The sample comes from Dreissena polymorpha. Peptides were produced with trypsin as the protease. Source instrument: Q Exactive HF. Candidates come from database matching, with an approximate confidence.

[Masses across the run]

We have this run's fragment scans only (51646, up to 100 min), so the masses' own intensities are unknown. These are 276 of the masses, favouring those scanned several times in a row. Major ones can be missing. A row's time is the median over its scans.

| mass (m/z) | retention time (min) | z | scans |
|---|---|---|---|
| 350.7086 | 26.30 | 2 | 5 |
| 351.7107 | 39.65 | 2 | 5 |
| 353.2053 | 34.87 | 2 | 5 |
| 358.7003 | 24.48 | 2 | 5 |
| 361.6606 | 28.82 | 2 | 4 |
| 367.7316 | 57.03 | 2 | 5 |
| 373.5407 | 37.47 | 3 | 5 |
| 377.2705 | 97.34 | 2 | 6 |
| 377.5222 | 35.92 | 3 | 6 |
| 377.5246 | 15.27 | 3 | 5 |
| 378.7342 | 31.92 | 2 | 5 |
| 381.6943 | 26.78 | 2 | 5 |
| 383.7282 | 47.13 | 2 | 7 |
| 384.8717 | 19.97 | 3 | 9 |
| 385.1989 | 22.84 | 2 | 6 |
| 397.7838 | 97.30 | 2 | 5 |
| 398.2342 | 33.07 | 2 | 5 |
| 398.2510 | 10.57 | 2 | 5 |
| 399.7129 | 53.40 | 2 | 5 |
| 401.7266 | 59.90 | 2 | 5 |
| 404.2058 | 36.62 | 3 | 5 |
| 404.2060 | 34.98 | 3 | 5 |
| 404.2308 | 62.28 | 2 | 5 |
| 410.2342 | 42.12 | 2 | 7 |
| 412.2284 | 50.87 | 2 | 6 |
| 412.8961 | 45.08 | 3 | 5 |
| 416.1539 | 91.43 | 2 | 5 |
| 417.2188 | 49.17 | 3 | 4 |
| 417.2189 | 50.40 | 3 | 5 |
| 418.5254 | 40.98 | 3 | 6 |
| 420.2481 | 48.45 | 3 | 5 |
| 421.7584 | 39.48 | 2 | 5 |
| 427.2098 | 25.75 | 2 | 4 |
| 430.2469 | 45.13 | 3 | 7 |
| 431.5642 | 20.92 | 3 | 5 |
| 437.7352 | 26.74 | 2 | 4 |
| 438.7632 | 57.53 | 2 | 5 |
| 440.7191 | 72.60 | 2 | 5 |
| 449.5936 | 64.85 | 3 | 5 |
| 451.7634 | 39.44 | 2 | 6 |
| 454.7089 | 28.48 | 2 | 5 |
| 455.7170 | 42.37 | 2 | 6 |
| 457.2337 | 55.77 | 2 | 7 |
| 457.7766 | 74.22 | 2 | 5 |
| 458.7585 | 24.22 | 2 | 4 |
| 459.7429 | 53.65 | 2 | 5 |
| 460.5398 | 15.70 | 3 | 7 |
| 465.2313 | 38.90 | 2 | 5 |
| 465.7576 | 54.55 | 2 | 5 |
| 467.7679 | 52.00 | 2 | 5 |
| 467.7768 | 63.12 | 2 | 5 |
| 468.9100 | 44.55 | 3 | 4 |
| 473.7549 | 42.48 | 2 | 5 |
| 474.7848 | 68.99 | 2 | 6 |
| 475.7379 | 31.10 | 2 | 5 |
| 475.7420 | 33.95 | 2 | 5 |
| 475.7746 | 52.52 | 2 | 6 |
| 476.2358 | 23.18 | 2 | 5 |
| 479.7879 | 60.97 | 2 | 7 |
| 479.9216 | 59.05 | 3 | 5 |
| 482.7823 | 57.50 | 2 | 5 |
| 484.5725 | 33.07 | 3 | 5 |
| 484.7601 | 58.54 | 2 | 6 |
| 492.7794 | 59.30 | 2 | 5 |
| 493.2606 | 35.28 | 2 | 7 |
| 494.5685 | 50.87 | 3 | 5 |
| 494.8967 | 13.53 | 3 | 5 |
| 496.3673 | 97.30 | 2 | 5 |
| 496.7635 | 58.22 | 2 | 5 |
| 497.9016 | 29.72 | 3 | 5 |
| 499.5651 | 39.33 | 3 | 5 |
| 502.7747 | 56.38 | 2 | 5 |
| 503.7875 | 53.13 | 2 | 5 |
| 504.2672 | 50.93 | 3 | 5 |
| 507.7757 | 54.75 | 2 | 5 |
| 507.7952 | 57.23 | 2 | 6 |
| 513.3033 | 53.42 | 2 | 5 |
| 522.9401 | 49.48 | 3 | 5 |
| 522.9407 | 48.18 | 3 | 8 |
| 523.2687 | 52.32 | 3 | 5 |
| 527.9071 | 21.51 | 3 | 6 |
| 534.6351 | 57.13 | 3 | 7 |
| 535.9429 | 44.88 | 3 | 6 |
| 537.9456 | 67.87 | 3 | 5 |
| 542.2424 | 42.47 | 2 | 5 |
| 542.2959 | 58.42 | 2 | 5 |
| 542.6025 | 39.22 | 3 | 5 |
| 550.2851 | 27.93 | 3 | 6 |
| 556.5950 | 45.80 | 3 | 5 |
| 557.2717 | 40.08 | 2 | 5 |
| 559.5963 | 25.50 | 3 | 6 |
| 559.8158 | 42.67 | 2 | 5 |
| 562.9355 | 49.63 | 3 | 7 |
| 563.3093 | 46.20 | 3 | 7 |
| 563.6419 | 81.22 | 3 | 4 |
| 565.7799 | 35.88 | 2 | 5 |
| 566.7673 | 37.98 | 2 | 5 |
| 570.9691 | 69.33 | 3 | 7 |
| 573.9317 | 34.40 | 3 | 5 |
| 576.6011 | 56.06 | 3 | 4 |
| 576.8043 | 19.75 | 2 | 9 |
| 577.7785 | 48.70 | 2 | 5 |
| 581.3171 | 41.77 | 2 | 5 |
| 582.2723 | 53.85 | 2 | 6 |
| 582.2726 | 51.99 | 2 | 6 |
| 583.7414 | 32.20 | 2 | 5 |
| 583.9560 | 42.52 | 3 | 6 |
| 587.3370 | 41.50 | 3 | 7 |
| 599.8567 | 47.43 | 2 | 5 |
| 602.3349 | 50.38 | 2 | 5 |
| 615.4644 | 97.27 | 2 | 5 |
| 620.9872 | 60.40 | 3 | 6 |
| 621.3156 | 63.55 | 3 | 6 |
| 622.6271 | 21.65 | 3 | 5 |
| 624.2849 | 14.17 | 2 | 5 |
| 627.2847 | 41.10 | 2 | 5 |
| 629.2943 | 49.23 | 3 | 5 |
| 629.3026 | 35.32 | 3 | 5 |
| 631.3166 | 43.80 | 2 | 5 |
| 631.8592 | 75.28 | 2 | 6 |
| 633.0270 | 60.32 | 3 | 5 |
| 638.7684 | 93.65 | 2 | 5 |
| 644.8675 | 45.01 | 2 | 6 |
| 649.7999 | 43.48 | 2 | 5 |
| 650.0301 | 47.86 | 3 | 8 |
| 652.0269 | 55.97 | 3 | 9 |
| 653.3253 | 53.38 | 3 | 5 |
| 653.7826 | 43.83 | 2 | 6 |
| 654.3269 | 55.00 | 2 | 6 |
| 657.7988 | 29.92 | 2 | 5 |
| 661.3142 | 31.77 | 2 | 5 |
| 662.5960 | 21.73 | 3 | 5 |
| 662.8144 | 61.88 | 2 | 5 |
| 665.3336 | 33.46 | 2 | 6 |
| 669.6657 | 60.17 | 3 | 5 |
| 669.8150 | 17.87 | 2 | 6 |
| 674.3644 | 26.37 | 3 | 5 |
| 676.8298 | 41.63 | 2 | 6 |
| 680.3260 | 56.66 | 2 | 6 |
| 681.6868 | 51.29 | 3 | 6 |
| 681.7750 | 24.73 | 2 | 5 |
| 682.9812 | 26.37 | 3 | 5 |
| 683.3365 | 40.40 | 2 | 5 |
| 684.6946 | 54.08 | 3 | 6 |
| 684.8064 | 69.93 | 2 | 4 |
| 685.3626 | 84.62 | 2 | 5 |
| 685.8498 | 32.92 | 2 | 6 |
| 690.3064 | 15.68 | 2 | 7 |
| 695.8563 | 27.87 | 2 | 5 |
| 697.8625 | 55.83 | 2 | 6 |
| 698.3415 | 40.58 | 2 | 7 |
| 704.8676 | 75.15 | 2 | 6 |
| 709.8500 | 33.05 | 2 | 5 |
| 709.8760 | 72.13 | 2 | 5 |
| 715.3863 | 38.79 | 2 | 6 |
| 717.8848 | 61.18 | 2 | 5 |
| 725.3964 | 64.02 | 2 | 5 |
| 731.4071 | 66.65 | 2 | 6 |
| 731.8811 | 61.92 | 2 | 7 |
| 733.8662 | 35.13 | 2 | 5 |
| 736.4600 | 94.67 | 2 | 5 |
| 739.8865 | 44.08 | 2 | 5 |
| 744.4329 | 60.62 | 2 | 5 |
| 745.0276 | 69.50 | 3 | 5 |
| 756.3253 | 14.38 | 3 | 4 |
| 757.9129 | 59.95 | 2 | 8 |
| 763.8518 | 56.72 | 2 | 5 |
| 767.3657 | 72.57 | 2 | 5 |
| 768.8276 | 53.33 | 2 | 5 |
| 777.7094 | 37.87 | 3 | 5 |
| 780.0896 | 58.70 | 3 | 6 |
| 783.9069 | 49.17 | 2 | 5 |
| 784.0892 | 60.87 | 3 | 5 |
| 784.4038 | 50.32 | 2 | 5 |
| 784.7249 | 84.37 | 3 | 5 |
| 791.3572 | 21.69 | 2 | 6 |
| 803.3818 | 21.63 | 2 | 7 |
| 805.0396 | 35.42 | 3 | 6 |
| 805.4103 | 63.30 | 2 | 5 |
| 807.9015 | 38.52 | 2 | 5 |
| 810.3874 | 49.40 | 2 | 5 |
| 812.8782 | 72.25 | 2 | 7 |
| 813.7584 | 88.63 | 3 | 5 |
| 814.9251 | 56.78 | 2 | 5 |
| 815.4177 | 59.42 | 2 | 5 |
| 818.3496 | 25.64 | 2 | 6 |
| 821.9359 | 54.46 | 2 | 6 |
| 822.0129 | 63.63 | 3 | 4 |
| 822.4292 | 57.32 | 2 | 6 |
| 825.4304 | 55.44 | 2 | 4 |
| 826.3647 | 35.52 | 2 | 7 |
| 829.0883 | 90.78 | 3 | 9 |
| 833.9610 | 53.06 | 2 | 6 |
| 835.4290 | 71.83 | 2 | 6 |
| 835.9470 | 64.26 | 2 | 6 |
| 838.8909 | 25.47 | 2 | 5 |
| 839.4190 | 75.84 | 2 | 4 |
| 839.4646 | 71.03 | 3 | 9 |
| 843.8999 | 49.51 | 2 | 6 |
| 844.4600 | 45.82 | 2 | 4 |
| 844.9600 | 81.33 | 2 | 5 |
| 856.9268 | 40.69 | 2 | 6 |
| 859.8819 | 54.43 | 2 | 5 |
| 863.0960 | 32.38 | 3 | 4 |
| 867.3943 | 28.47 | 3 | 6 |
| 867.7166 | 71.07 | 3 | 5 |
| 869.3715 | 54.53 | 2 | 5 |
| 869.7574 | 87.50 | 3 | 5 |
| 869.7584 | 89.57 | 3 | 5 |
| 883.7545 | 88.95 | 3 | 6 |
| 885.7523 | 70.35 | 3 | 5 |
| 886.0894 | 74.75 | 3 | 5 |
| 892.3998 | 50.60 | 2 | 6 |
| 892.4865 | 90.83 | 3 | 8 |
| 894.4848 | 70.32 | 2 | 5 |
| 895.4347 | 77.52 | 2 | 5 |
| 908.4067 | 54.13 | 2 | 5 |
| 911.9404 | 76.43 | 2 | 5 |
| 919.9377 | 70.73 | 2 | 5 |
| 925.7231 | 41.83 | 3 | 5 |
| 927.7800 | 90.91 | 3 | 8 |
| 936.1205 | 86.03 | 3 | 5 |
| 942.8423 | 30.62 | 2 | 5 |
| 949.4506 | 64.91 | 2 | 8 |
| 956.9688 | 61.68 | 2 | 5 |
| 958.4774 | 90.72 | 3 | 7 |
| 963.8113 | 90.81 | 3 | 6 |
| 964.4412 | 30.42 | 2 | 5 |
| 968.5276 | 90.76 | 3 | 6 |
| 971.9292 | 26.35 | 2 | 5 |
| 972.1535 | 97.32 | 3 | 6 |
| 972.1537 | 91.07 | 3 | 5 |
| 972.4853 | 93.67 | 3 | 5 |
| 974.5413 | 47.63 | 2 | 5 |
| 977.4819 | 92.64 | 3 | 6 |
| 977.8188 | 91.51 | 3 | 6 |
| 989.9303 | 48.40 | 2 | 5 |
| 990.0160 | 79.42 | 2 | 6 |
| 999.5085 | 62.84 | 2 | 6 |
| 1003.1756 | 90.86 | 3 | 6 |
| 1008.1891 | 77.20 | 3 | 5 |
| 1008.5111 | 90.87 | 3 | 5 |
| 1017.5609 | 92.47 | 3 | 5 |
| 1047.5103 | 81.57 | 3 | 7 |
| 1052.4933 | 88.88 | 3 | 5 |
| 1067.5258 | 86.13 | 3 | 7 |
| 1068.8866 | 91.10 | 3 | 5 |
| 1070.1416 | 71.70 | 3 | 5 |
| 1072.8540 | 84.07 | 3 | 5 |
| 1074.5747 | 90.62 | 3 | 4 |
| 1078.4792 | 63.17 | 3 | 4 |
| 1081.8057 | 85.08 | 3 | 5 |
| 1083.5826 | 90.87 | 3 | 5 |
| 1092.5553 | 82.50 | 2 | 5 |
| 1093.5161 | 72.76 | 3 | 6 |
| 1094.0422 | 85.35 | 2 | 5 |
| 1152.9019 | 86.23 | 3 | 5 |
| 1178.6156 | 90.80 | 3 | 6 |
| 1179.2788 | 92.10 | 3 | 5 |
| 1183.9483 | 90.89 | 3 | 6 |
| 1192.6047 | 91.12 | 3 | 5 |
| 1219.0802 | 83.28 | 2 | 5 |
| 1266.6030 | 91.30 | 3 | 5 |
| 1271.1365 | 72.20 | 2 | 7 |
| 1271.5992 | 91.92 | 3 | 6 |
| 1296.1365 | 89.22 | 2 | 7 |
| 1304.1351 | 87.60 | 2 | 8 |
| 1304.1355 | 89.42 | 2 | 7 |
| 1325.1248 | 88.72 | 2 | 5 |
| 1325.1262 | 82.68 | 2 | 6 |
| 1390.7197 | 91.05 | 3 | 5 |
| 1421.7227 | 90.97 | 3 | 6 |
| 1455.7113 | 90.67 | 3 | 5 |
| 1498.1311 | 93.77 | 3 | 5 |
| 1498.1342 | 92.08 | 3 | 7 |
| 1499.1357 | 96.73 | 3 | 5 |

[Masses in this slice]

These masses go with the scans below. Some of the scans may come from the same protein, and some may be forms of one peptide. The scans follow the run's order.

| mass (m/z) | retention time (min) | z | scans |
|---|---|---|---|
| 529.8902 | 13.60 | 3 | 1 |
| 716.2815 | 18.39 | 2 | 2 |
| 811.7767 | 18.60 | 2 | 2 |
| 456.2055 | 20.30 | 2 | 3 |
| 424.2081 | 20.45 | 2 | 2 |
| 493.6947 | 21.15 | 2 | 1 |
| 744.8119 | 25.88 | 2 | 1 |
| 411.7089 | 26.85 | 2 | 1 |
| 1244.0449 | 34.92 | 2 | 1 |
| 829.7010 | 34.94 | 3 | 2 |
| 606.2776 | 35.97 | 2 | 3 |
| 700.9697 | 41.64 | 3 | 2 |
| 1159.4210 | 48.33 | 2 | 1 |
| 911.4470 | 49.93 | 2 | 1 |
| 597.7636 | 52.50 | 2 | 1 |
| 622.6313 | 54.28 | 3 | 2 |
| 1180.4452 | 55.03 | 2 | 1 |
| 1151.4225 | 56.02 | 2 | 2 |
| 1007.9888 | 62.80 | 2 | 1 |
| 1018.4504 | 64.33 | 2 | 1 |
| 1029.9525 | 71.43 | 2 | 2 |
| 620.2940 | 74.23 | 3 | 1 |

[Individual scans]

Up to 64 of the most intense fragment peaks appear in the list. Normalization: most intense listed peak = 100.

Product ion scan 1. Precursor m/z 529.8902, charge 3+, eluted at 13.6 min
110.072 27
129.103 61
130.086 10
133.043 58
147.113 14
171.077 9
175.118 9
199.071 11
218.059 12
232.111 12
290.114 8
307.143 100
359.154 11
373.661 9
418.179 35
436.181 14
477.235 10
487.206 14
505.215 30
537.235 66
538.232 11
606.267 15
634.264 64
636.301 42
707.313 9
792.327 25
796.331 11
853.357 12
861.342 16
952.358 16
Annotated peaks:
y1 +K: 147.113
y2 +C[Carbamidomethyl]: 307.143
y3 +E: 436.181
y4 +T: 537.235
y5 +V: 636.301
y6 +C[Carbamidomethyl]: 796.331
y7 +G: 853.357
b3 +RC[Carbamidomethyl]T: 418.179
b4 +S: 505.215
b5 +E: 634.264
b7 +TG: 792.327
b8 +C[Carbamidomethyl]: 952.358
y1-18: 129.103
y1-17: 130.086
y2-17: 290.114
b4-18: 487.206
b6-18^2: 359.154
a5: 606.267
internal-GC[Carbamidomethyl]: 218.059
immonium C(cam): 133.043
Interpretation: RC[Carbamidomethyl]TSETGC[Carbamidomethyl]VTEC[Carbamidomethyl]K
Match confidence: 99%

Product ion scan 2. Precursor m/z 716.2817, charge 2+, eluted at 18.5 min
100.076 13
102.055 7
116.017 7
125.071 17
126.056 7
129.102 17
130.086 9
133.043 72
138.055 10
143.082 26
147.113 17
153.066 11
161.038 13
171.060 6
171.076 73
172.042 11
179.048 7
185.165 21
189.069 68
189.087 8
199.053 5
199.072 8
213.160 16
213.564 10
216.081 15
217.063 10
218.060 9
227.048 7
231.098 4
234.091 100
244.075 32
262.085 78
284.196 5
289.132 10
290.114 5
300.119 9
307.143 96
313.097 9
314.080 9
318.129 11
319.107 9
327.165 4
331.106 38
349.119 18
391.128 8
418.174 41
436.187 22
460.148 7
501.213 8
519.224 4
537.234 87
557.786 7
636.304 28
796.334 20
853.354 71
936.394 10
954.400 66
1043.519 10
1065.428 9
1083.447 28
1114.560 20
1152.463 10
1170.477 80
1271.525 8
Relative to scan 1, the neutral mass is about 156.10 Da lighter. Shared peaks include scan 1's y1, y2, y3, y4, y5, y6 and y7. Shifted by that mass: scan 1's b3 to 262.085 (b2 here), b4 to 349.119 (b3 here).
Annotated peaks:
y1 +K: 147.113
y2 +C[Carbamidomethyl]: 307.143
y3 +E: 436.187
y4 +T: 537.234
y5 +V: 636.304
y6 +C[Carbamidomethyl]: 796.334
y7 +G: 853.354
y8 +T: 954.400
y9 +E: 1083.447
y10 +S: 1170.477
y11 +T: 1271.525
b2 +C[Carbamidomethyl]T: 262.085
b3 +S: 349.119
y1-18: 129.102
y1-17: 130.086
y2-18: 289.132
y2-17: 290.114
y3-18: 418.174
y4-18: 519.224
y8-18: 936.394
y9-18: 1065.428
y10-18: 1152.463
b2-18: 244.075
b3-18: 331.106
b4-18: 460.148
a1: 133.043
a2: 234.091
internal-TS-18: 171.076
internal-TS: 189.087
internal-GC[Carbamidomethyl]: 218.060
internal-ET: 231.098
internal-TSE-18: 300.119
internal-TSE: 318.129
internal-TGC[Carbamidomethyl]: 319.107
internal-TEC[Carbamidomethyl]: 391.128
immonium E: 102.055
Interpretation: C[Carbamidomethyl]TSETGC[Carbamidomethyl]VTEC[Carbamidomethyl]K
Match confidence: 99%

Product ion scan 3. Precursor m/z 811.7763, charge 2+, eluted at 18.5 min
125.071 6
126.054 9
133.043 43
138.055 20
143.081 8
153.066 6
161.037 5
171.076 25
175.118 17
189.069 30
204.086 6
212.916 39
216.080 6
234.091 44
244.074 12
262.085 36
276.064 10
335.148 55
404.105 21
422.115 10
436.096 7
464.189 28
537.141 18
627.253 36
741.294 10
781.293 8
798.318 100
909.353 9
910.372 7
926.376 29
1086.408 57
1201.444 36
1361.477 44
Annotated peaks:
y1 +R: 175.118
y2 +C[Carbamidomethyl]: 335.148
y3 +E: 464.189
y4 +Y: 627.253
y5 +N: 741.294
y6 +G: 798.318
y7 +Q: 926.376
y8 +C[Carbamidomethyl]: 1086.408
b2 +C[Carbamidomethyl]T: 262.085
b3 +C[Carbamidomethyl]: 422.115
b4 +D: 537.141
y6-17: 781.293
y7-17: 909.353
b2-18: 244.074
b3-18: 404.105
a1: 133.043
a2: 234.091
internal-C[Carbamidomethyl]D: 276.064
internal-C[Carbamidomethyl]DC[Carbamidomethyl]: 436.096
Interpretation: C[Carbamidomethyl]TC[Carbamidomethyl]DC[Carbamidomethyl]QGNYEC[Carbamidomethyl]R
Match confidence: 99%

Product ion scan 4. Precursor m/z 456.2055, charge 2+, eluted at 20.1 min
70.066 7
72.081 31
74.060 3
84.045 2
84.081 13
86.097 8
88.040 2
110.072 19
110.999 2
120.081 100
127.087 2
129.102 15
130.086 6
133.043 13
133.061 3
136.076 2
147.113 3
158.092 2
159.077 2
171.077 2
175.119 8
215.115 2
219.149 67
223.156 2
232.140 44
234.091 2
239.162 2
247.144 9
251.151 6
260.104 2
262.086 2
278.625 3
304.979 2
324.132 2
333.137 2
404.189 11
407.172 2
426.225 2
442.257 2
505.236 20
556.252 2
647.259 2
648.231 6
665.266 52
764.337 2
Annotated peaks:
y1 +R: 175.119
y2 +G: 232.140
y4 +GD: 404.189
y5 +T: 505.236
y6 +C[Carbamidomethyl]: 665.266
y6^2: 333.137
y7 +V: 764.337
b2 +FV: 247.144
b3 +C[Carbamidomethyl]: 407.172
y1-17: 158.092
y2-17: 215.115
y6-18: 647.259
y6-18^2: 324.132
a2: 219.149
internal-TG: 159.077
internal-C[Carbamidomethyl]T-28: 234.091
internal-VC[Carbamidomethyl]: 260.104
internal-C[Carbamidomethyl]T: 262.086
immonium V: 72.081
immonium T: 74.060
immonium D: 88.040
immonium F: 120.081
immonium C(cam): 133.043
Interpretation: FVC[Carbamidomethyl]TGDGR
Match confidence: 99%

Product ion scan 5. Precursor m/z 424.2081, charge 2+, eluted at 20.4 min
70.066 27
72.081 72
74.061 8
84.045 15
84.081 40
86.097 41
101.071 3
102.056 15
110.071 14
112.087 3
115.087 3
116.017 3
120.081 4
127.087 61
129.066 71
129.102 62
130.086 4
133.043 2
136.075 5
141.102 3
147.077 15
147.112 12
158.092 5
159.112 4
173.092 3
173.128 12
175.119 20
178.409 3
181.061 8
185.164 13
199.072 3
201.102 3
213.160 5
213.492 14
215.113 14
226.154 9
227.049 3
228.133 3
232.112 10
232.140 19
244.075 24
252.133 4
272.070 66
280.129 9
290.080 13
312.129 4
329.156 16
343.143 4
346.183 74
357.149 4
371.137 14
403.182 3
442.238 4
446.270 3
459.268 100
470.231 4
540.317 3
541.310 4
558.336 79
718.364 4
Annotated peaks:
y1 +R: 175.119
y2 +G: 232.140
y3 +N: 346.183
y4 +I: 459.268
y5 +V: 558.336
y6 +C[Carbamidomethyl]: 718.364
b2 +EC[Carbamidomethyl]: 290.080
y1-17: 158.092
y2-17: 215.113
y3-17: 329.156
y4-17: 442.238
y5-17: 541.310
b2-18: 272.070
b3-18: 371.137
a1: 102.056
internal-VI-28: 185.164
internal-VI: 213.160
internal-IN: 228.133
immonium V: 72.081
immonium E-18: 84.045
immonium L/I: 86.097
immonium R-17: 112.087
immonium C(cam): 133.043
Interpretation: EC[Carbamidomethyl]VINGR
Match confidence: 99%

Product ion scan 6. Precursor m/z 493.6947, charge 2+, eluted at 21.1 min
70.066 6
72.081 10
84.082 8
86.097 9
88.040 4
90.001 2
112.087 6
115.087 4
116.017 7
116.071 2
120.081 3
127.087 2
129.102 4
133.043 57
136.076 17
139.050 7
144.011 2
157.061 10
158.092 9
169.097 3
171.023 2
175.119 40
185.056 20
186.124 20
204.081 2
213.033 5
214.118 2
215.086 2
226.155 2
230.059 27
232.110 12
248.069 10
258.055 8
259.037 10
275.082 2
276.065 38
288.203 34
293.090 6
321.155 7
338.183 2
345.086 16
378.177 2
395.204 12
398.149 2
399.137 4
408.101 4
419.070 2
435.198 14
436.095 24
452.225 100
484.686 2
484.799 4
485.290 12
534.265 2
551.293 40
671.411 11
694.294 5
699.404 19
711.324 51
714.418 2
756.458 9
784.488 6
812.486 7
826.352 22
Annotated peaks:
y1 +R: 175.119
y2 +Y: 338.183
y3 +G: 395.204
y4 +G: 452.225
y5 +V: 551.293
y6 +C[Carbamidomethyl]: 711.324
y7 +D: 826.352
b2 +C[Carbamidomethyl]D: 276.065
b3 +C[Carbamidomethyl]: 436.095
y1-17: 158.092
y2-17: 321.155
y3-17: 378.177
y4-17: 435.198
y5-17: 534.265
y6-17: 694.294
b2-18: 258.055
a1: 133.043
a2: 248.069
a3: 408.101
p-18^2: 484.686
internal-VGG: 214.118
immonium V: 72.081
immonium D: 88.040
immonium R-17: 112.087
immonium Y: 136.076
Interpretation: C[Carbamidomethyl]DC[Carbamidomethyl]VGGYR
Match confidence: 99%

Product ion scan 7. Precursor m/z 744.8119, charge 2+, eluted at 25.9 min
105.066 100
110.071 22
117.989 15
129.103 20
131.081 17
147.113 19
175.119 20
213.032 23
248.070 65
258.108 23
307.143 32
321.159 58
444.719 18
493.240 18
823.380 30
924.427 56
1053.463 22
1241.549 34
Annotated peaks:
y1 +K: 147.113
y2 +C[Carbamidomethyl]: 307.143
y4 +SV: 493.240
y7 +GC[Propionamide]V: 823.380
y8 +T: 924.427
y9 +E: 1053.463
y11 +TS: 1241.549
b2 +SC[Carbamidomethyl]: 248.070
y1-18: 129.103
Interpretation: SC[Carbamidomethyl]TSETGC[Propionamide]VSVC[Carbamidomethyl]K
Match confidence: 70%

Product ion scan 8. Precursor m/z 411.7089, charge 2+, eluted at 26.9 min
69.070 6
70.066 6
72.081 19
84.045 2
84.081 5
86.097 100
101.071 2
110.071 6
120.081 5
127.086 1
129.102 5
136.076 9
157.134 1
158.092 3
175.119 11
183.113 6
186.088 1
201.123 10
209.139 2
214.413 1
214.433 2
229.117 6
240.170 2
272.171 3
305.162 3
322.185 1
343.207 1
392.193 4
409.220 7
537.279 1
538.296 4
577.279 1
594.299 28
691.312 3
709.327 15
Annotated peaks:
y1 +R: 175.119
y2 +F: 322.185
y3 +S: 409.220
y4 +Q: 537.279
y5 +G: 594.299
y6 +D: 709.327
b2 +ID: 229.117
y1-17: 158.092
y2-17: 305.162
y3-17: 392.193
y5-17: 577.279
y6-18: 691.312
a2: 201.123
internal-GQ: 186.088
immonium Q-17: 84.045
immonium L/I: 86.097
immonium Q: 101.071
immonium F: 120.081
Interpretation: IDGQSFR
Match confidence: 99%

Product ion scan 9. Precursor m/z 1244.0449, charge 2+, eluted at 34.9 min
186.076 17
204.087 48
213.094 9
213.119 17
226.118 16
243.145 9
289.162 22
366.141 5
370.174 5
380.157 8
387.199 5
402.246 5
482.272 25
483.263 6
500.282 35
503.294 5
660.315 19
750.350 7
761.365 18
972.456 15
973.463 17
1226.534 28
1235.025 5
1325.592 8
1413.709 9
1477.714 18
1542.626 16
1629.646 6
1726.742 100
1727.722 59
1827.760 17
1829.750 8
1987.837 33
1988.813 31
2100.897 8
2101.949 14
Annotated peaks:
y3 +GGR: 289.162
y4 +I: 402.246
y5 +T: 503.294
y7 +SC[Carbamidomethyl]: 750.350
y11: 1226.534
y12 +V: 1325.592
y14 +GC[Carbamidomethyl]: 1542.626
y15 +S: 1629.646
y16 +P: 1726.742
y17 +T: 1827.760
y18 +C[Carbamidomethyl]: 1987.837
y19 +L: 2100.897
b4: 387.199
b5 +L: 500.282
b6 +C[Carbamidomethyl]: 660.315
b7 +T: 761.365
b4-17: 370.174
b5-18: 482.272
b5-17: 483.263
p-18^2: 1235.025
internal-NK: 243.145
Interpretation: GSNKLC[Carbamidomethyl]TPSGC[Carbamidomethyl]VSTC[Carbamidomethyl]QSC[Carbamidomethyl]TIGGR
Match confidence: 99%

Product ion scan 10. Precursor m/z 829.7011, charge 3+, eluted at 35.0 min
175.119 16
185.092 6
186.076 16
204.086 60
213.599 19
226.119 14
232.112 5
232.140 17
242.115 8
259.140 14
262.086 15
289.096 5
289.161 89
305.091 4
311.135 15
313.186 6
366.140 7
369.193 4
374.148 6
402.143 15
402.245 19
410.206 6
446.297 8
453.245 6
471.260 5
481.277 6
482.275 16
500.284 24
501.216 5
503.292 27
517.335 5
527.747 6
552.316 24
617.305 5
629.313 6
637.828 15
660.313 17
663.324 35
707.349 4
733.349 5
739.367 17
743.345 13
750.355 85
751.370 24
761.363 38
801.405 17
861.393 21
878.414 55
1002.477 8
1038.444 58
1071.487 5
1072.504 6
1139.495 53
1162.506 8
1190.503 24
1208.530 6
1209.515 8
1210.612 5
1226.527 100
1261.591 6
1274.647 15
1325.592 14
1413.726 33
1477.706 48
Same neutral mass as scan 9, in a different charge state and at about the same time. Shared peaks include scan 9's b6, b7, y3, y4, y5, y7, y11 and y12.
Annotated peaks:
y1 +R: 175.119
y2 +G: 232.140
y3 +G: 289.161
y4 +I: 402.245
y5 +T: 503.292
y6 +C[Carbamidomethyl]: 663.324
y7 +S: 750.355
y8 +Q: 878.414
y9 +C[Carbamidomethyl]: 1038.444
y10 +T: 1139.495
y11 +S: 1226.527
y12 +V: 1325.592
b5: 500.284
b6 +C[Carbamidomethyl]: 660.313
b7 +T: 761.363
b10 +PSG: 1002.477
b11 +C[Carbamidomethyl]: 1162.506
y8-17: 861.393
b5-18: 482.275
b7-18: 743.345
internal-PS: 185.092
internal-PSG: 242.115
internal-C[Carbamidomethyl]T: 262.086
internal-C[Carbamidomethyl]Q: 289.096
internal-SGC[Carbamidomethyl]: 305.091
internal-PSGC[Carbamidomethyl]: 402.143
internal-PSGC[Carbamidomethyl]V: 501.216
Interpretation: GSNKLC[Carbamidomethyl]TPSGC[Carbamidomethyl]VSTC[Carbamidomethyl]QSC[Carbamidomethyl]TIGGR
Match confidence: 99%

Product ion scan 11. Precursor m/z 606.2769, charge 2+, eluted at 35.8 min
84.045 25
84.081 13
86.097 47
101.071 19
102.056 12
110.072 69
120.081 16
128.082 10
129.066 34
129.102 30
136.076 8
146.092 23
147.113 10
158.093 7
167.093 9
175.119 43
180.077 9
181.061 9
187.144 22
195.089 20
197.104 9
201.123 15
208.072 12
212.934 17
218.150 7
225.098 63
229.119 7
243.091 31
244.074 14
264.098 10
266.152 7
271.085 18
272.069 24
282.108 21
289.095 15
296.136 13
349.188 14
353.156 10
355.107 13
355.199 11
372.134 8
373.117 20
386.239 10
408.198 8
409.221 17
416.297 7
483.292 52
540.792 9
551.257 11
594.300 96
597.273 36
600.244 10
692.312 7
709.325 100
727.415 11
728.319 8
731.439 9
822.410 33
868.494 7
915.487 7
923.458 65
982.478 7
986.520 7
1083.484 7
Compared with scan 8, the neutral mass is about 389.14 Da heavier. Shared peaks include that scan's y1, y3, y5 and y6.
Annotated peaks:
y1 +R: 175.119
y3 +SF: 409.221
y5 +GQ: 594.300
y6 +D: 709.325
y7 +I: 822.410
y8 +T: 923.458
y9 +C[Carbamidomethyl]: 1083.484
b2 +QC[Carbamidomethyl]: 289.095
y1-17: 158.093
b2-18: 271.085
b2-17: 272.069
b3-18: 372.134
b3-17: 373.117
b5-18: 600.244
a1: 101.071
p-18^2: 597.273
internal-ID-28: 201.123
internal-ID: 229.119
immonium Q-17: 84.045
immonium L/I: 86.097
immonium F: 120.081
Interpretation: QC[Carbamidomethyl]TIDGQSFR
Match confidence: 99%
Likely co-fragmented peptide: SHAGMPFPPAAK [z=2] - y1 147.113, y2 218.150, b2 225.098, b3 296.136, b4 353.156, y4 386.239, y5 483.292, y7 727.415, b7 728.319

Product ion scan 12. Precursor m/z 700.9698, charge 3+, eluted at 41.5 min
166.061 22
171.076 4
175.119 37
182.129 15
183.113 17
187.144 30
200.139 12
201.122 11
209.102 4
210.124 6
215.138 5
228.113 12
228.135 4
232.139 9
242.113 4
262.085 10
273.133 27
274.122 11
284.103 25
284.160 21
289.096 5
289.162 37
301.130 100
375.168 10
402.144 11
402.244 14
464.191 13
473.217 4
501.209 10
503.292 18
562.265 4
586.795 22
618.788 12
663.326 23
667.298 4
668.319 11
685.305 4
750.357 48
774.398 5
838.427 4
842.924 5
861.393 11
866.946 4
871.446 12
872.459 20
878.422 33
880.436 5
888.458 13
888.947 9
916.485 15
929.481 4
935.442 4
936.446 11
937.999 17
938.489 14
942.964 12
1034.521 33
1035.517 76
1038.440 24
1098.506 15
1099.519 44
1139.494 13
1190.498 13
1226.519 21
Against scan 9, this peptide measures about 386.19 Da lighter. Recurring here: that scan's y3, y4, y5, y7 and y11. Moved by the same mass: that scan's b6 to 274.122 (b2 here), b7 to 375.168 (b3 here).
Annotated peaks:
y1 +R: 175.119
y2 +G: 232.139
y3 +G: 289.162
y4 +I: 402.244
y5 +T: 503.292
y6 +C[Carbamidomethyl]: 663.326
y7 +S: 750.357
y8 +Q: 878.422
y9 +C[Carbamidomethyl]: 1038.440
y10 +T: 1139.494
y11 +S: 1226.519
b2 +LC[Carbamidomethyl]: 274.122
b3 +T: 375.168
y8-17: 861.393
internal-IGG: 228.135
internal-PSG: 242.113
internal-PSGC[Carbamidomethyl]: 402.144
internal-PSGC[Carbamidomethyl]V: 501.209
Interpretation: LC[Carbamidomethyl]TPSGC[Carbamidomethyl]VSTC[Carbamidomethyl]QSC[Carbamidomethyl]TIGGR
Match confidence: 99%

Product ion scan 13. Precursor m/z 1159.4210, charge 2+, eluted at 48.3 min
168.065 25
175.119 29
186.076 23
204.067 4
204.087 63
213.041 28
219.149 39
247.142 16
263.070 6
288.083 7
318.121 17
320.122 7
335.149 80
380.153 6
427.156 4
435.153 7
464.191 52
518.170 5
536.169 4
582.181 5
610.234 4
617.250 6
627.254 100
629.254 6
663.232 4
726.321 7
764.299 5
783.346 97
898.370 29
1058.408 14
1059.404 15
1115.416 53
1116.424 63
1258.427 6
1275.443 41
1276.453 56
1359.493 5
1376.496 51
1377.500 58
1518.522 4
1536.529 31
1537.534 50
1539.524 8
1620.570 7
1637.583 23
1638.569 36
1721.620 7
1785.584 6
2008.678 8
Annotated peaks:
y1 +R: 175.119
y2 +C[Carbamidomethyl]: 335.149
y3 +E: 464.191
y4 +Y: 627.254
y5 +V: 726.321
y6 +G: 783.346
y7 +D: 898.370
y8 +C[Carbamidomethyl]: 1058.408
y9 +G: 1115.416
y10 +C[Carbamidomethyl]: 1275.443
y11 +T: 1376.496
y12 +C[Carbamidomethyl]: 1536.529
y13 +T: 1637.583
b2 +VF: 247.142
y2-17: 318.121
y4-17: 610.234
y10-17: 1258.427
y12-18: 1518.522
b6-64: 617.250
b7-18: 764.299
a2: 219.149
internal-N[Deamidated]M[Oxidation]: 263.070
internal-GDN[Deamidated]: 288.083
internal-FGD: 320.122
internal-FGDN[Deamidated]: 435.153
y8 13C: 1059.404
y9 13C: 1116.424
y10 13C: 1276.453
y11 13C: 1377.500
y12 13C: 1537.534
Interpretation: VFGDN[Deamidated]M[Oxidation]TC[Carbamidomethyl]TC[Carbamidomethyl]GC[Carbamidomethyl]DGVYEC[Carbamidomethyl]R
Match confidence: 75%
Next best: VFGDNM[Oxidation]TC[Carbamidomethyl]TC[Carbamidomethyl]GC[Carbamidomethyl]DGVYEC[Carbamidomethyl]R at M+1 - 10%

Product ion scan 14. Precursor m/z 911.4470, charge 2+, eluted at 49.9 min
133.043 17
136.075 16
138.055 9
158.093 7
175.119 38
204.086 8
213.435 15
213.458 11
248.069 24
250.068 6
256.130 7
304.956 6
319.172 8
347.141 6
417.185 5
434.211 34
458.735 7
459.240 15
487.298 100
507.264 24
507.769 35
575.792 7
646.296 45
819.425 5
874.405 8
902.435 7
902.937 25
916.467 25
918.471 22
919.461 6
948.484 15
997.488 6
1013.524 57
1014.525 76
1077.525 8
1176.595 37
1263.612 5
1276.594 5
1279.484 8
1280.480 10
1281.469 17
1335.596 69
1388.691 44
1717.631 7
Annotated peaks:
y1 +R: 175.119
y5: 487.298
y9: 948.484
y10 +E: 1077.525
y11 +V: 1176.595
y13 +PD: 1388.691
b3 +YNR: 434.211
b5 +PD: 646.296
b7 +VE: 874.405
b11: 1335.596
y1-17: 158.093
b3-17: 417.185
p-18^2: 902.435
p-17^2: 902.937
immonium Y: 136.075
Interpretation: YNRPDVEFQADVGGVR
Match confidence: 90%

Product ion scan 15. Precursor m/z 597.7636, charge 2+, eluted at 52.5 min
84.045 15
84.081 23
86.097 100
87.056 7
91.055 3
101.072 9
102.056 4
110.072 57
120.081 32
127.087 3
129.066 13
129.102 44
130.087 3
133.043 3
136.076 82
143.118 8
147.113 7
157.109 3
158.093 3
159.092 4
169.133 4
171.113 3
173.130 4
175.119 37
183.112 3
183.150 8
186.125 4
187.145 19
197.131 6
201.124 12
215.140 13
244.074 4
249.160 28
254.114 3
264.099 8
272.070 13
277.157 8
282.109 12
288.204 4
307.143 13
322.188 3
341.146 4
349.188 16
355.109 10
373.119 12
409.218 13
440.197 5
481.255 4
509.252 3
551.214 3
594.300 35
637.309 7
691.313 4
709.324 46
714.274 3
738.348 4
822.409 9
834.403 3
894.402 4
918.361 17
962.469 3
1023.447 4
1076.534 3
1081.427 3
Against scan 11, this peptide measures about 17.03 Da lighter. Recurring here: that scan's y1, y3, y5, y6 and y7. Moved by the same mass: scan 11's b2 to 272.070.
Annotated peaks:
y1 +R: 175.119
y2 +F: 322.188
y3 +S: 409.218
y5 +GQ: 594.300
y6 +D: 709.324
y7 +I: 822.409
b2 +[Gln->pyro-Glu]-QC[Carbamidomethyl]: 272.070
b3 +T: 373.119
y1-18: 157.109
y1-17: 158.093
y6-18: 691.313
b3-18: 355.109
a1: 84.045
a2: 244.074
immonium L/I: 86.097
immonium Q: 101.072
immonium F: 120.081
immonium C(cam): 133.043
Interpretation: [Gln->pyro-Glu]-QC[Carbamidomethyl]TIDGQSFR
Match confidence: 99%

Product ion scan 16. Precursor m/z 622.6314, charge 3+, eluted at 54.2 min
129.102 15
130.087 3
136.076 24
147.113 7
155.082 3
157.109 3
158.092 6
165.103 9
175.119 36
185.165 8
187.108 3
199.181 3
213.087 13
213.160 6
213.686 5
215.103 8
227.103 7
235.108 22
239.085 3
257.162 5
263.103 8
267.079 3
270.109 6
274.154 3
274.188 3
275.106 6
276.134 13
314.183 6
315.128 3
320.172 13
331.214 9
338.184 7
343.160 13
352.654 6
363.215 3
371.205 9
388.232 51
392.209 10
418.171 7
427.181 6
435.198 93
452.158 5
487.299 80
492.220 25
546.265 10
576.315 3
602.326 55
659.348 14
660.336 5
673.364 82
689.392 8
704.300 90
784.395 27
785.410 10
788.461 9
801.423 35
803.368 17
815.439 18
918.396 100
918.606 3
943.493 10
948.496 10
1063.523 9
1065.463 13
Relative to scan 14, the neutral mass is about 43.99 Da heavier. Shared peaks include scan 14's y1, y5 and y9. Shifted by that mass: scan 14's b7 to 918.396.
Annotated peaks:
y1 +R: 175.119
y2 +V: 274.188
y4 +GG: 388.232
y5 +V: 487.299
y6 +D: 602.326
y7 +A: 673.364
y8 +Q: 801.423
y9 +F: 948.496
b7: 918.396
b8 +F: 1065.463
y1-18: 157.109
y1-17: 158.092
y2-17: 257.162
y3-17: 314.183
y4-17: 371.205
y8-17: 784.395
y8-18^2: 392.209
internal-DV-28: 187.108
internal-PD: 213.087
internal-DV: 215.103
internal-FQ: 276.134
internal-QAD: 315.128
internal-ADVG: 343.160
immonium Y: 136.076
Interpretation: YNRPDVE[Carboxy]FQADVGGVR
Match confidence: 80%

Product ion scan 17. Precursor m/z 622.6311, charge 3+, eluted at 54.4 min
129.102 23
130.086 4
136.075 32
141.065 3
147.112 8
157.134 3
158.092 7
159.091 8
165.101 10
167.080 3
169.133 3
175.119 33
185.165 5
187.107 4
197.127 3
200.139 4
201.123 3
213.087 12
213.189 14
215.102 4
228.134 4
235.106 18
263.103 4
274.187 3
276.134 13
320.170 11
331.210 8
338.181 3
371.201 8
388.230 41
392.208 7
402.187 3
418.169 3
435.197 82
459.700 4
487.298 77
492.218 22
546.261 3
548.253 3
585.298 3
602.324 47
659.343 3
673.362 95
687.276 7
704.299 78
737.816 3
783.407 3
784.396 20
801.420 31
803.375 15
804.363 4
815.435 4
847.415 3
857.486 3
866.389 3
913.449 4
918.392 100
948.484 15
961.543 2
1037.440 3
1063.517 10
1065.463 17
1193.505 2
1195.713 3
Relative to scan 14, this peptide measures about 43.99 Da heavier. Shared peaks include scan 14's y1, y5 and y9. Moved by the same mass: scan 14's b7 to 918.392.
Annotated peaks:
y1 +R: 175.119
y2 +V: 274.187
y3 +G: 331.210
y4 +G: 388.230
y5 +V: 487.298
y6 +D: 602.324
y7 +A: 673.362
y8 +Q: 801.420
y9 +F: 948.484
b7: 918.392
b7^2: 459.700
b8 +F: 1065.463
y1-17: 158.092
y4-17: 371.201
y6-17: 585.298
y8-18: 783.407
y8-17: 784.396
y8-18^2: 392.208
internal-DV-28: 187.107
internal-PD: 213.087
internal-DV: 215.102
internal-FQ: 276.134
immonium Y: 136.075
Interpretation: YNRPDVE[Carboxy]FQADVGGVR
Match confidence: 80%

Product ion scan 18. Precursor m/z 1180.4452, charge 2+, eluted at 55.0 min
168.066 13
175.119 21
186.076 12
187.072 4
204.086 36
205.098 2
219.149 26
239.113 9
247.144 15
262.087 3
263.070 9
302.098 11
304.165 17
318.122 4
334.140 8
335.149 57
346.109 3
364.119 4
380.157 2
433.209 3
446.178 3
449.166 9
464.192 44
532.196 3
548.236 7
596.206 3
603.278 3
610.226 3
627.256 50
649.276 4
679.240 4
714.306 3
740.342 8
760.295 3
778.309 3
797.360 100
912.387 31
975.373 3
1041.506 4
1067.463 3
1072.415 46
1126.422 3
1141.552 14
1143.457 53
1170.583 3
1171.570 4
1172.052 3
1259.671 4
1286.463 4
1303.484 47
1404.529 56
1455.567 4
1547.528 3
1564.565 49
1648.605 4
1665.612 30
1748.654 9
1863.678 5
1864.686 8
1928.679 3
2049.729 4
Annotated peaks: none made
Interpretation: unassigned

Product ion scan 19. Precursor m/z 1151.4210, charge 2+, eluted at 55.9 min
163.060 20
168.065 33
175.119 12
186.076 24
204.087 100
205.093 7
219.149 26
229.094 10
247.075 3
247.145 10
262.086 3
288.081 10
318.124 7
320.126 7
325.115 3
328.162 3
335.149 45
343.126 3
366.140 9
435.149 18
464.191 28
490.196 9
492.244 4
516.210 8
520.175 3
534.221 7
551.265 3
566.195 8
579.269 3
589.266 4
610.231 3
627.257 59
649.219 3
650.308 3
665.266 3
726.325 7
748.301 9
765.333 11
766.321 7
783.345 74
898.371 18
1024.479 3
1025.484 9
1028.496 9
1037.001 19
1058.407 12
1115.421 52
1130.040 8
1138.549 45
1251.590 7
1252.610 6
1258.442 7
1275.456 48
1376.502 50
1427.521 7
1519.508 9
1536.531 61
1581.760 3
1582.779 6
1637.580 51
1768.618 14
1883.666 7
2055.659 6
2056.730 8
Annotated peaks:
y1 +R: 175.119
y2 +C[Carbamidomethyl]: 335.149
y3 +E: 464.191
y4 +Y: 627.257
y5 +V: 726.325
y6 +G: 783.345
y7 +D: 898.371
y8 +C[Carbamidomethyl]: 1058.407
y9 +G: 1115.421
y10 +C[Carbamidomethyl]: 1275.456
y11 +T: 1376.502
y12 +C[Carbamidomethyl]: 1536.531
y13 +T: 1637.580
y14 +M: 1768.618
y15 +N[Deamidated]: 1883.666
b2 +VF: 247.145
b5 +GDN[Deamidated]: 534.221
b6 +M: 665.266
b13: 1519.508
y2-17: 318.124
y4-17: 610.231
y6-18: 765.333
y10-17: 1258.442
b5-18: 516.210
b7-18: 748.301
a2: 219.149
internal-N[Deamidated]M: 247.075
internal-TC[Carbamidomethyl]: 262.086
internal-GDN[Deamidated]: 288.081
internal-FGD: 320.126
internal-FGDN[Deamidated]: 435.149
Interpretation: VFGDN[Deamidated]MTC[Carbamidomethyl]TC[Carbamidomethyl]GC[Carbamidomethyl]DGVYEC[Carbamidomethyl]R
Match confidence: 98%

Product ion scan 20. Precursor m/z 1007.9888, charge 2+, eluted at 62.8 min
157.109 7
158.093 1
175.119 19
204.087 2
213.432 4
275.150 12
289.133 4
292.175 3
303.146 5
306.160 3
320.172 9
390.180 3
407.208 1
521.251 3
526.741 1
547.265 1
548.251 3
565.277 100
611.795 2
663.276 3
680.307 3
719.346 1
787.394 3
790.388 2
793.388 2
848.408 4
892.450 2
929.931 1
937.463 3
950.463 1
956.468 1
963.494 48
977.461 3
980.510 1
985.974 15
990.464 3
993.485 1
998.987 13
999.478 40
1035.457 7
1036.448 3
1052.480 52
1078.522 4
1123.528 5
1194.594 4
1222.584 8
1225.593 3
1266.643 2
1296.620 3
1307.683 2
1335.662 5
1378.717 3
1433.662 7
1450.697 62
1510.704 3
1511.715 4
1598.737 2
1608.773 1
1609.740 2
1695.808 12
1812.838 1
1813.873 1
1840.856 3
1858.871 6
Annotated peaks:
y1 +R: 175.119
y2 +M: 306.160
y3 +T: 407.208
y5 +GT: 565.277
y6 +D: 680.307
y7 +I: 793.388
y8 +V: 892.450
y9 +A: 963.494
y10 +D: 1078.522
y11 +F: 1225.593
y12 +A: 1296.620
y16: 1598.737
y17 +P: 1695.808
y17^2: 848.408
y18 +Y: 1858.871
y18^2: 929.931
b2 +RY: 320.172
b7: 719.346
b8 +A: 790.388
b9 +F: 937.463
b10 +D: 1052.480
b10^2: 526.741
b11 +A: 1123.528
b12 +V: 1222.584
b12^2: 611.795
b13 +I: 1335.662
b14 +D: 1450.697
b16 +GT: 1608.773
b18 +TM: 1840.856
y1-18: 157.109
y1-17: 158.093
y2-17: 289.133
y3-17: 390.180
y5-18: 547.265
y5-17: 548.251
y6-17: 663.276
b2-17: 303.146
b10-17: 1035.457
b14-17: 1433.662
a2: 292.175
a12: 1194.594
a13: 1307.683
p-18^2: 998.987
p-17^2: 999.478
Interpretation: RYPGGSTAFDAVIDGTTMR
Match confidence: 99%

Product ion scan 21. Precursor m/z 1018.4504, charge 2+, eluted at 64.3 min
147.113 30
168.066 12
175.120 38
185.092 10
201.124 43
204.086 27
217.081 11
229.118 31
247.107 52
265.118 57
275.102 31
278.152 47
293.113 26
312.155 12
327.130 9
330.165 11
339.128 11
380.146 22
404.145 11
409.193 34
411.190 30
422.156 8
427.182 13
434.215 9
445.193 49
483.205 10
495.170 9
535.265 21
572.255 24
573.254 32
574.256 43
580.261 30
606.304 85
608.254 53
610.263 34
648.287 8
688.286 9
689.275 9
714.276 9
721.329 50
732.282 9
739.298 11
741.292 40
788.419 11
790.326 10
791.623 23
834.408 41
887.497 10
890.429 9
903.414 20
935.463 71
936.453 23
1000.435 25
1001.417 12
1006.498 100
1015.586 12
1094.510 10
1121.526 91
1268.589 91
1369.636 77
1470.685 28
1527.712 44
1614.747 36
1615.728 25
Annotated peaks:
y1 +R: 175.120
y3 +QM: 434.215
y4 +T: 535.265
y5 +A: 606.304
y6 +D: 721.329
y7 +L: 834.408
y8 +T: 935.463
y9 +A: 1006.498
y10 +D: 1121.526
y11 +F: 1268.589
y12 +T: 1369.636
y13 +T: 1470.685
y14 +G: 1527.712
y15 +S: 1614.747
b2 +EY: 293.113
b3 +E: 422.156
b2-18: 275.102
b3-18: 404.145
a2: 265.118
internal-LD-28: 201.124
internal-ES: 217.081
internal-LD: 229.118
internal-TLD-18: 312.155
internal-TLD: 330.165
internal-YES: 380.146
Interpretation: EYESGTTFDATLDATQMR
Match confidence: 99%

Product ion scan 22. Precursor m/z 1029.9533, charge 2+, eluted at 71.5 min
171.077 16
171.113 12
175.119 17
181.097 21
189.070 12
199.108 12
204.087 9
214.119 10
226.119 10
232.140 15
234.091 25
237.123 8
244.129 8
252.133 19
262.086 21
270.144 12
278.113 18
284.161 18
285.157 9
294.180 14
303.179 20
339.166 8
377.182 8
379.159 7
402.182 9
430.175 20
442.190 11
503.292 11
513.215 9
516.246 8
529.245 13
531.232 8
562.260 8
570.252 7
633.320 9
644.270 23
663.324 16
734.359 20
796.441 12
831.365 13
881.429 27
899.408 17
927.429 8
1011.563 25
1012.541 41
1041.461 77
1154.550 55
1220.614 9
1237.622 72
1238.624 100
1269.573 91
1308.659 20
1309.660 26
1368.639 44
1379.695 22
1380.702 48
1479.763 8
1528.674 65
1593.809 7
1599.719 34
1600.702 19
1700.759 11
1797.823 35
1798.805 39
Annotated peaks:
y1 +R: 175.119
y2 +G: 232.140
y3 +A: 303.179
y5 +SI: 503.292
y6 +C[Carbamidomethyl]: 663.324
y7 +A: 734.359
y8 +F: 881.429
y9 +C[Carbamidomethyl]: 1041.461
y10 +I: 1154.550
y11 +D: 1269.573
y12 +V: 1368.639
y13 +C[Carbamidomethyl]: 1528.674
y14 +A: 1599.719
y15 +T: 1700.759
y16 +P: 1797.823
y16^2: 899.408
b2 +C[Carbamidomethyl]T: 262.086
b5-18: 513.215
a2: 234.091
internal-TP-28: 171.113
internal-TP-18: 181.097
internal-TP: 199.108
internal-PTA-18: 252.133
internal-PTA: 270.144
internal-PTAC[Carbamidomethyl]: 430.175
internal-PTAC[Carbamidomethyl]V: 529.245
internal-PTAC[Carbamidomethyl]VD: 644.270
Interpretation: C[Carbamidomethyl]TPTAC[Carbamidomethyl]VDIC[Carbamidomethyl]FAC[Carbamidomethyl]SIAGR
Match confidence: 90%

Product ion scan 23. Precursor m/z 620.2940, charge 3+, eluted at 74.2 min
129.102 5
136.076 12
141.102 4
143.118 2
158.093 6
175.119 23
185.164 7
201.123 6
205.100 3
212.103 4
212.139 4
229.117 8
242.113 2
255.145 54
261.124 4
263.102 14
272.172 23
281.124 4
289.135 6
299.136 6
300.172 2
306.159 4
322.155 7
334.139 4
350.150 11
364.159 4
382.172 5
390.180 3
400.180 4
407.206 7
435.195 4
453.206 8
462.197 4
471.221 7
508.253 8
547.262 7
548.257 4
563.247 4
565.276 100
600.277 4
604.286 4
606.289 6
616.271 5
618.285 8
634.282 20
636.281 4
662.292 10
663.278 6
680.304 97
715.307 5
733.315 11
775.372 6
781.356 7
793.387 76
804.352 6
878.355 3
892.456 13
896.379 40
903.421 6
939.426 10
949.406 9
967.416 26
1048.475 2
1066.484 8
Compared with scan 20, this peptide measures about 156.10 Da lighter. Shared peaks include that scan's y1, y2, y3, y5, y6, y7 and y8. Moved by the same mass: that scan's b7 to 563.247 (b6 here), b8 to 634.282 (b7 here), b9 to 781.356 (b8 here), b10 to 896.379 (b9 here), b11 to 967.416 (b10 here).
Annotated peaks:
y1 +R: 175.119
y2 +M: 306.159
y3 +T: 407.206
y4 +T: 508.253
y5 +G: 565.276
y6 +D: 680.304
y7 +I: 793.387
y8 +V: 892.456
b2 +YP: 261.124
b5 +GGS: 462.197
b6 +T: 563.247
b7 +A: 634.282
b8 +F: 781.356
b9 +D: 896.379
b10 +A: 967.416
b11 +V: 1066.484
y1-17: 158.093
y2-17: 289.135
y3-17: 390.180
y5-18: 547.262
y6-18: 662.292
y6-17: 663.278
y7-18: 775.372
y11-18^2: 604.286
b7-18: 616.271
b10-18: 949.406
b11-18: 1048.475
a7: 606.289
a10: 939.426
internal-ID-28: 201.123
internal-PGG: 212.103
internal-ID: 229.117
internal-FD: 263.102
internal-PGGS: 299.136
internal-AFD: 334.139
internal-PGGST: 400.180
internal-PGGSTA: 471.221
immonium Y: 136.076
Interpretation: YPGGSTAFDAVIDGTTMR
Match confidence: 98%

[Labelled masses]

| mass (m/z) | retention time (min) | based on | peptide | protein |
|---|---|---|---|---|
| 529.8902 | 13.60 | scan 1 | RC[Carbamidomethyl]TSETGC[Carbamidomethyl]VTEC[Carbamidomethyl]K | Uncharacterized protein (A0A9D4RH80) |
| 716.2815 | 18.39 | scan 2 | C[Carbamidomethyl]TSETGC[Carbamidomethyl]VTEC[Carbamidomethyl]K | Uncharacterized protein (A0A9D4RH80) |
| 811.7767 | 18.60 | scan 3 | C[Carbamidomethyl]TC[Carbamidomethyl]DC[Carbamidomethyl]QGNYEC[Carbamidomethyl]R | Uncharacterized protein (A0A9D4RH80) |
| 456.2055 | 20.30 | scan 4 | FVC[Carbamidomethyl]TGDGR | Uncharacterized protein (A0A9D4RH80) |
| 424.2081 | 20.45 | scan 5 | EC[Carbamidomethyl]VINGR | Uncharacterized protein (A0A9D4RH80) |
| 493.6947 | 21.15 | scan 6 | C[Carbamidomethyl]DC[Carbamidomethyl]VGGYR | Uncharacterized protein (A0A9D4RH80) |
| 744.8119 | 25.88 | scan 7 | SC[Carbamidomethyl]TSETGC[Propionamide]VSVC[Carbamidomethyl]K (uncertain) | Uncharacterized protein (A0A9D4RH80), if the peptide is right |
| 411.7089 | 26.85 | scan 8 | IDGQSFR | Uncharacterized protein (A0A9D4RH80) |
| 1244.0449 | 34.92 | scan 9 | GSNKLC[Carbamidomethyl]TPSGC[Carbamidomethyl]VSTC[Carbamidomethyl]QSC[Carbamidomethyl]TIGGR | Uncharacterized protein (A0A9D4RH80) |
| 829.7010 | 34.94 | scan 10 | GSNKLC[Carbamidomethyl]TPSGC[Carbamidomethyl]VSTC[Carbamidomethyl]QSC[Carbamidomethyl]TIGGR | Uncharacterized protein (A0A9D4RH80) |
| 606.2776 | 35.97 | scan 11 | QC[Carbamidomethyl]TIDGQSFR | Uncharacterized protein (A0A9D4RH80) |
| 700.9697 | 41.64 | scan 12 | LC[Carbamidomethyl]TPSGC[Carbamidomethyl]VSTC[Carbamidomethyl]QSC[Carbamidomethyl]TIGGR | Uncharacterized protein (A0A9D4RH80) |
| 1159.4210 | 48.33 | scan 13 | VFGDN[Deamidated]M[Oxidation]TC[Carbamidomethyl]TC[Carbamidomethyl]GC[Carbamidomethyl]DGVYEC[Carbamidomethyl]R (uncertain) | Uncharacterized protein (A0A9D4RH80) |
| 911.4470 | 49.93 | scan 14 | YNRPDVEFQADVGGVR | Uncharacterized protein (A0A9D4RH80) |
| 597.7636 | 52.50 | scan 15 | [Gln->pyro-Glu]-QC[Carbamidomethyl]TIDGQSFR | Uncharacterized protein (A0A9D4RH80) |
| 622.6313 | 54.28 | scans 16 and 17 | YNRPDVE[Carboxy]FQADVGGVR (uncertain) | Uncharacterized protein (A0A9D4RH80), if the peptide is right |
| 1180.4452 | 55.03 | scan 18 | unknown | - |
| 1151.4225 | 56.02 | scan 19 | VFGDN[Deamidated]MTC[Carbamidomethyl]TC[Carbamidomethyl]GC[Carbamidomethyl]DGVYEC[Carbamidomethyl]R | Uncharacterized protein (A0A9D4RH80) |
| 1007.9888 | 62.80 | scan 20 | RYPGGSTAFDAVIDGTTMR | Uncharacterized protein (A0A9D4RH80) |
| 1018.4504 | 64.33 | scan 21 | EYESGTTFDATLDATQMR | Uncharacterized protein (A0A9D4RH80) |
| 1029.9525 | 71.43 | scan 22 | C[Carbamidomethyl]TPTAC[Carbamidomethyl]VDIC[Carbamidomethyl]FAC[Carbamidomethyl]SIAGR | Uncharacterized protein (A0A9D4RH80) |
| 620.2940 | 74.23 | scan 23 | YPGGSTAFDAVIDGTTMR | Uncharacterized protein (A0A9D4RH80) |

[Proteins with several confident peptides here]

- Scans 1, 2, 3, 4, 5, 6, 8, 9, 10, 11, 12, 13, 14, 15, 19, 20, 21, 22 and 23: 16 peptides of Uncharacterized protein (DPMN_031324, A0A9D4RH80). These scans cover residues 1467-1476, 1486-1504, 1555-1562, 1672-1684, 1747-1765, 1783-1853, 1902-1908, 1910-1925 and 1930-1937 of its 3067 residues. Scans 7, 16 and 17 may belong here too.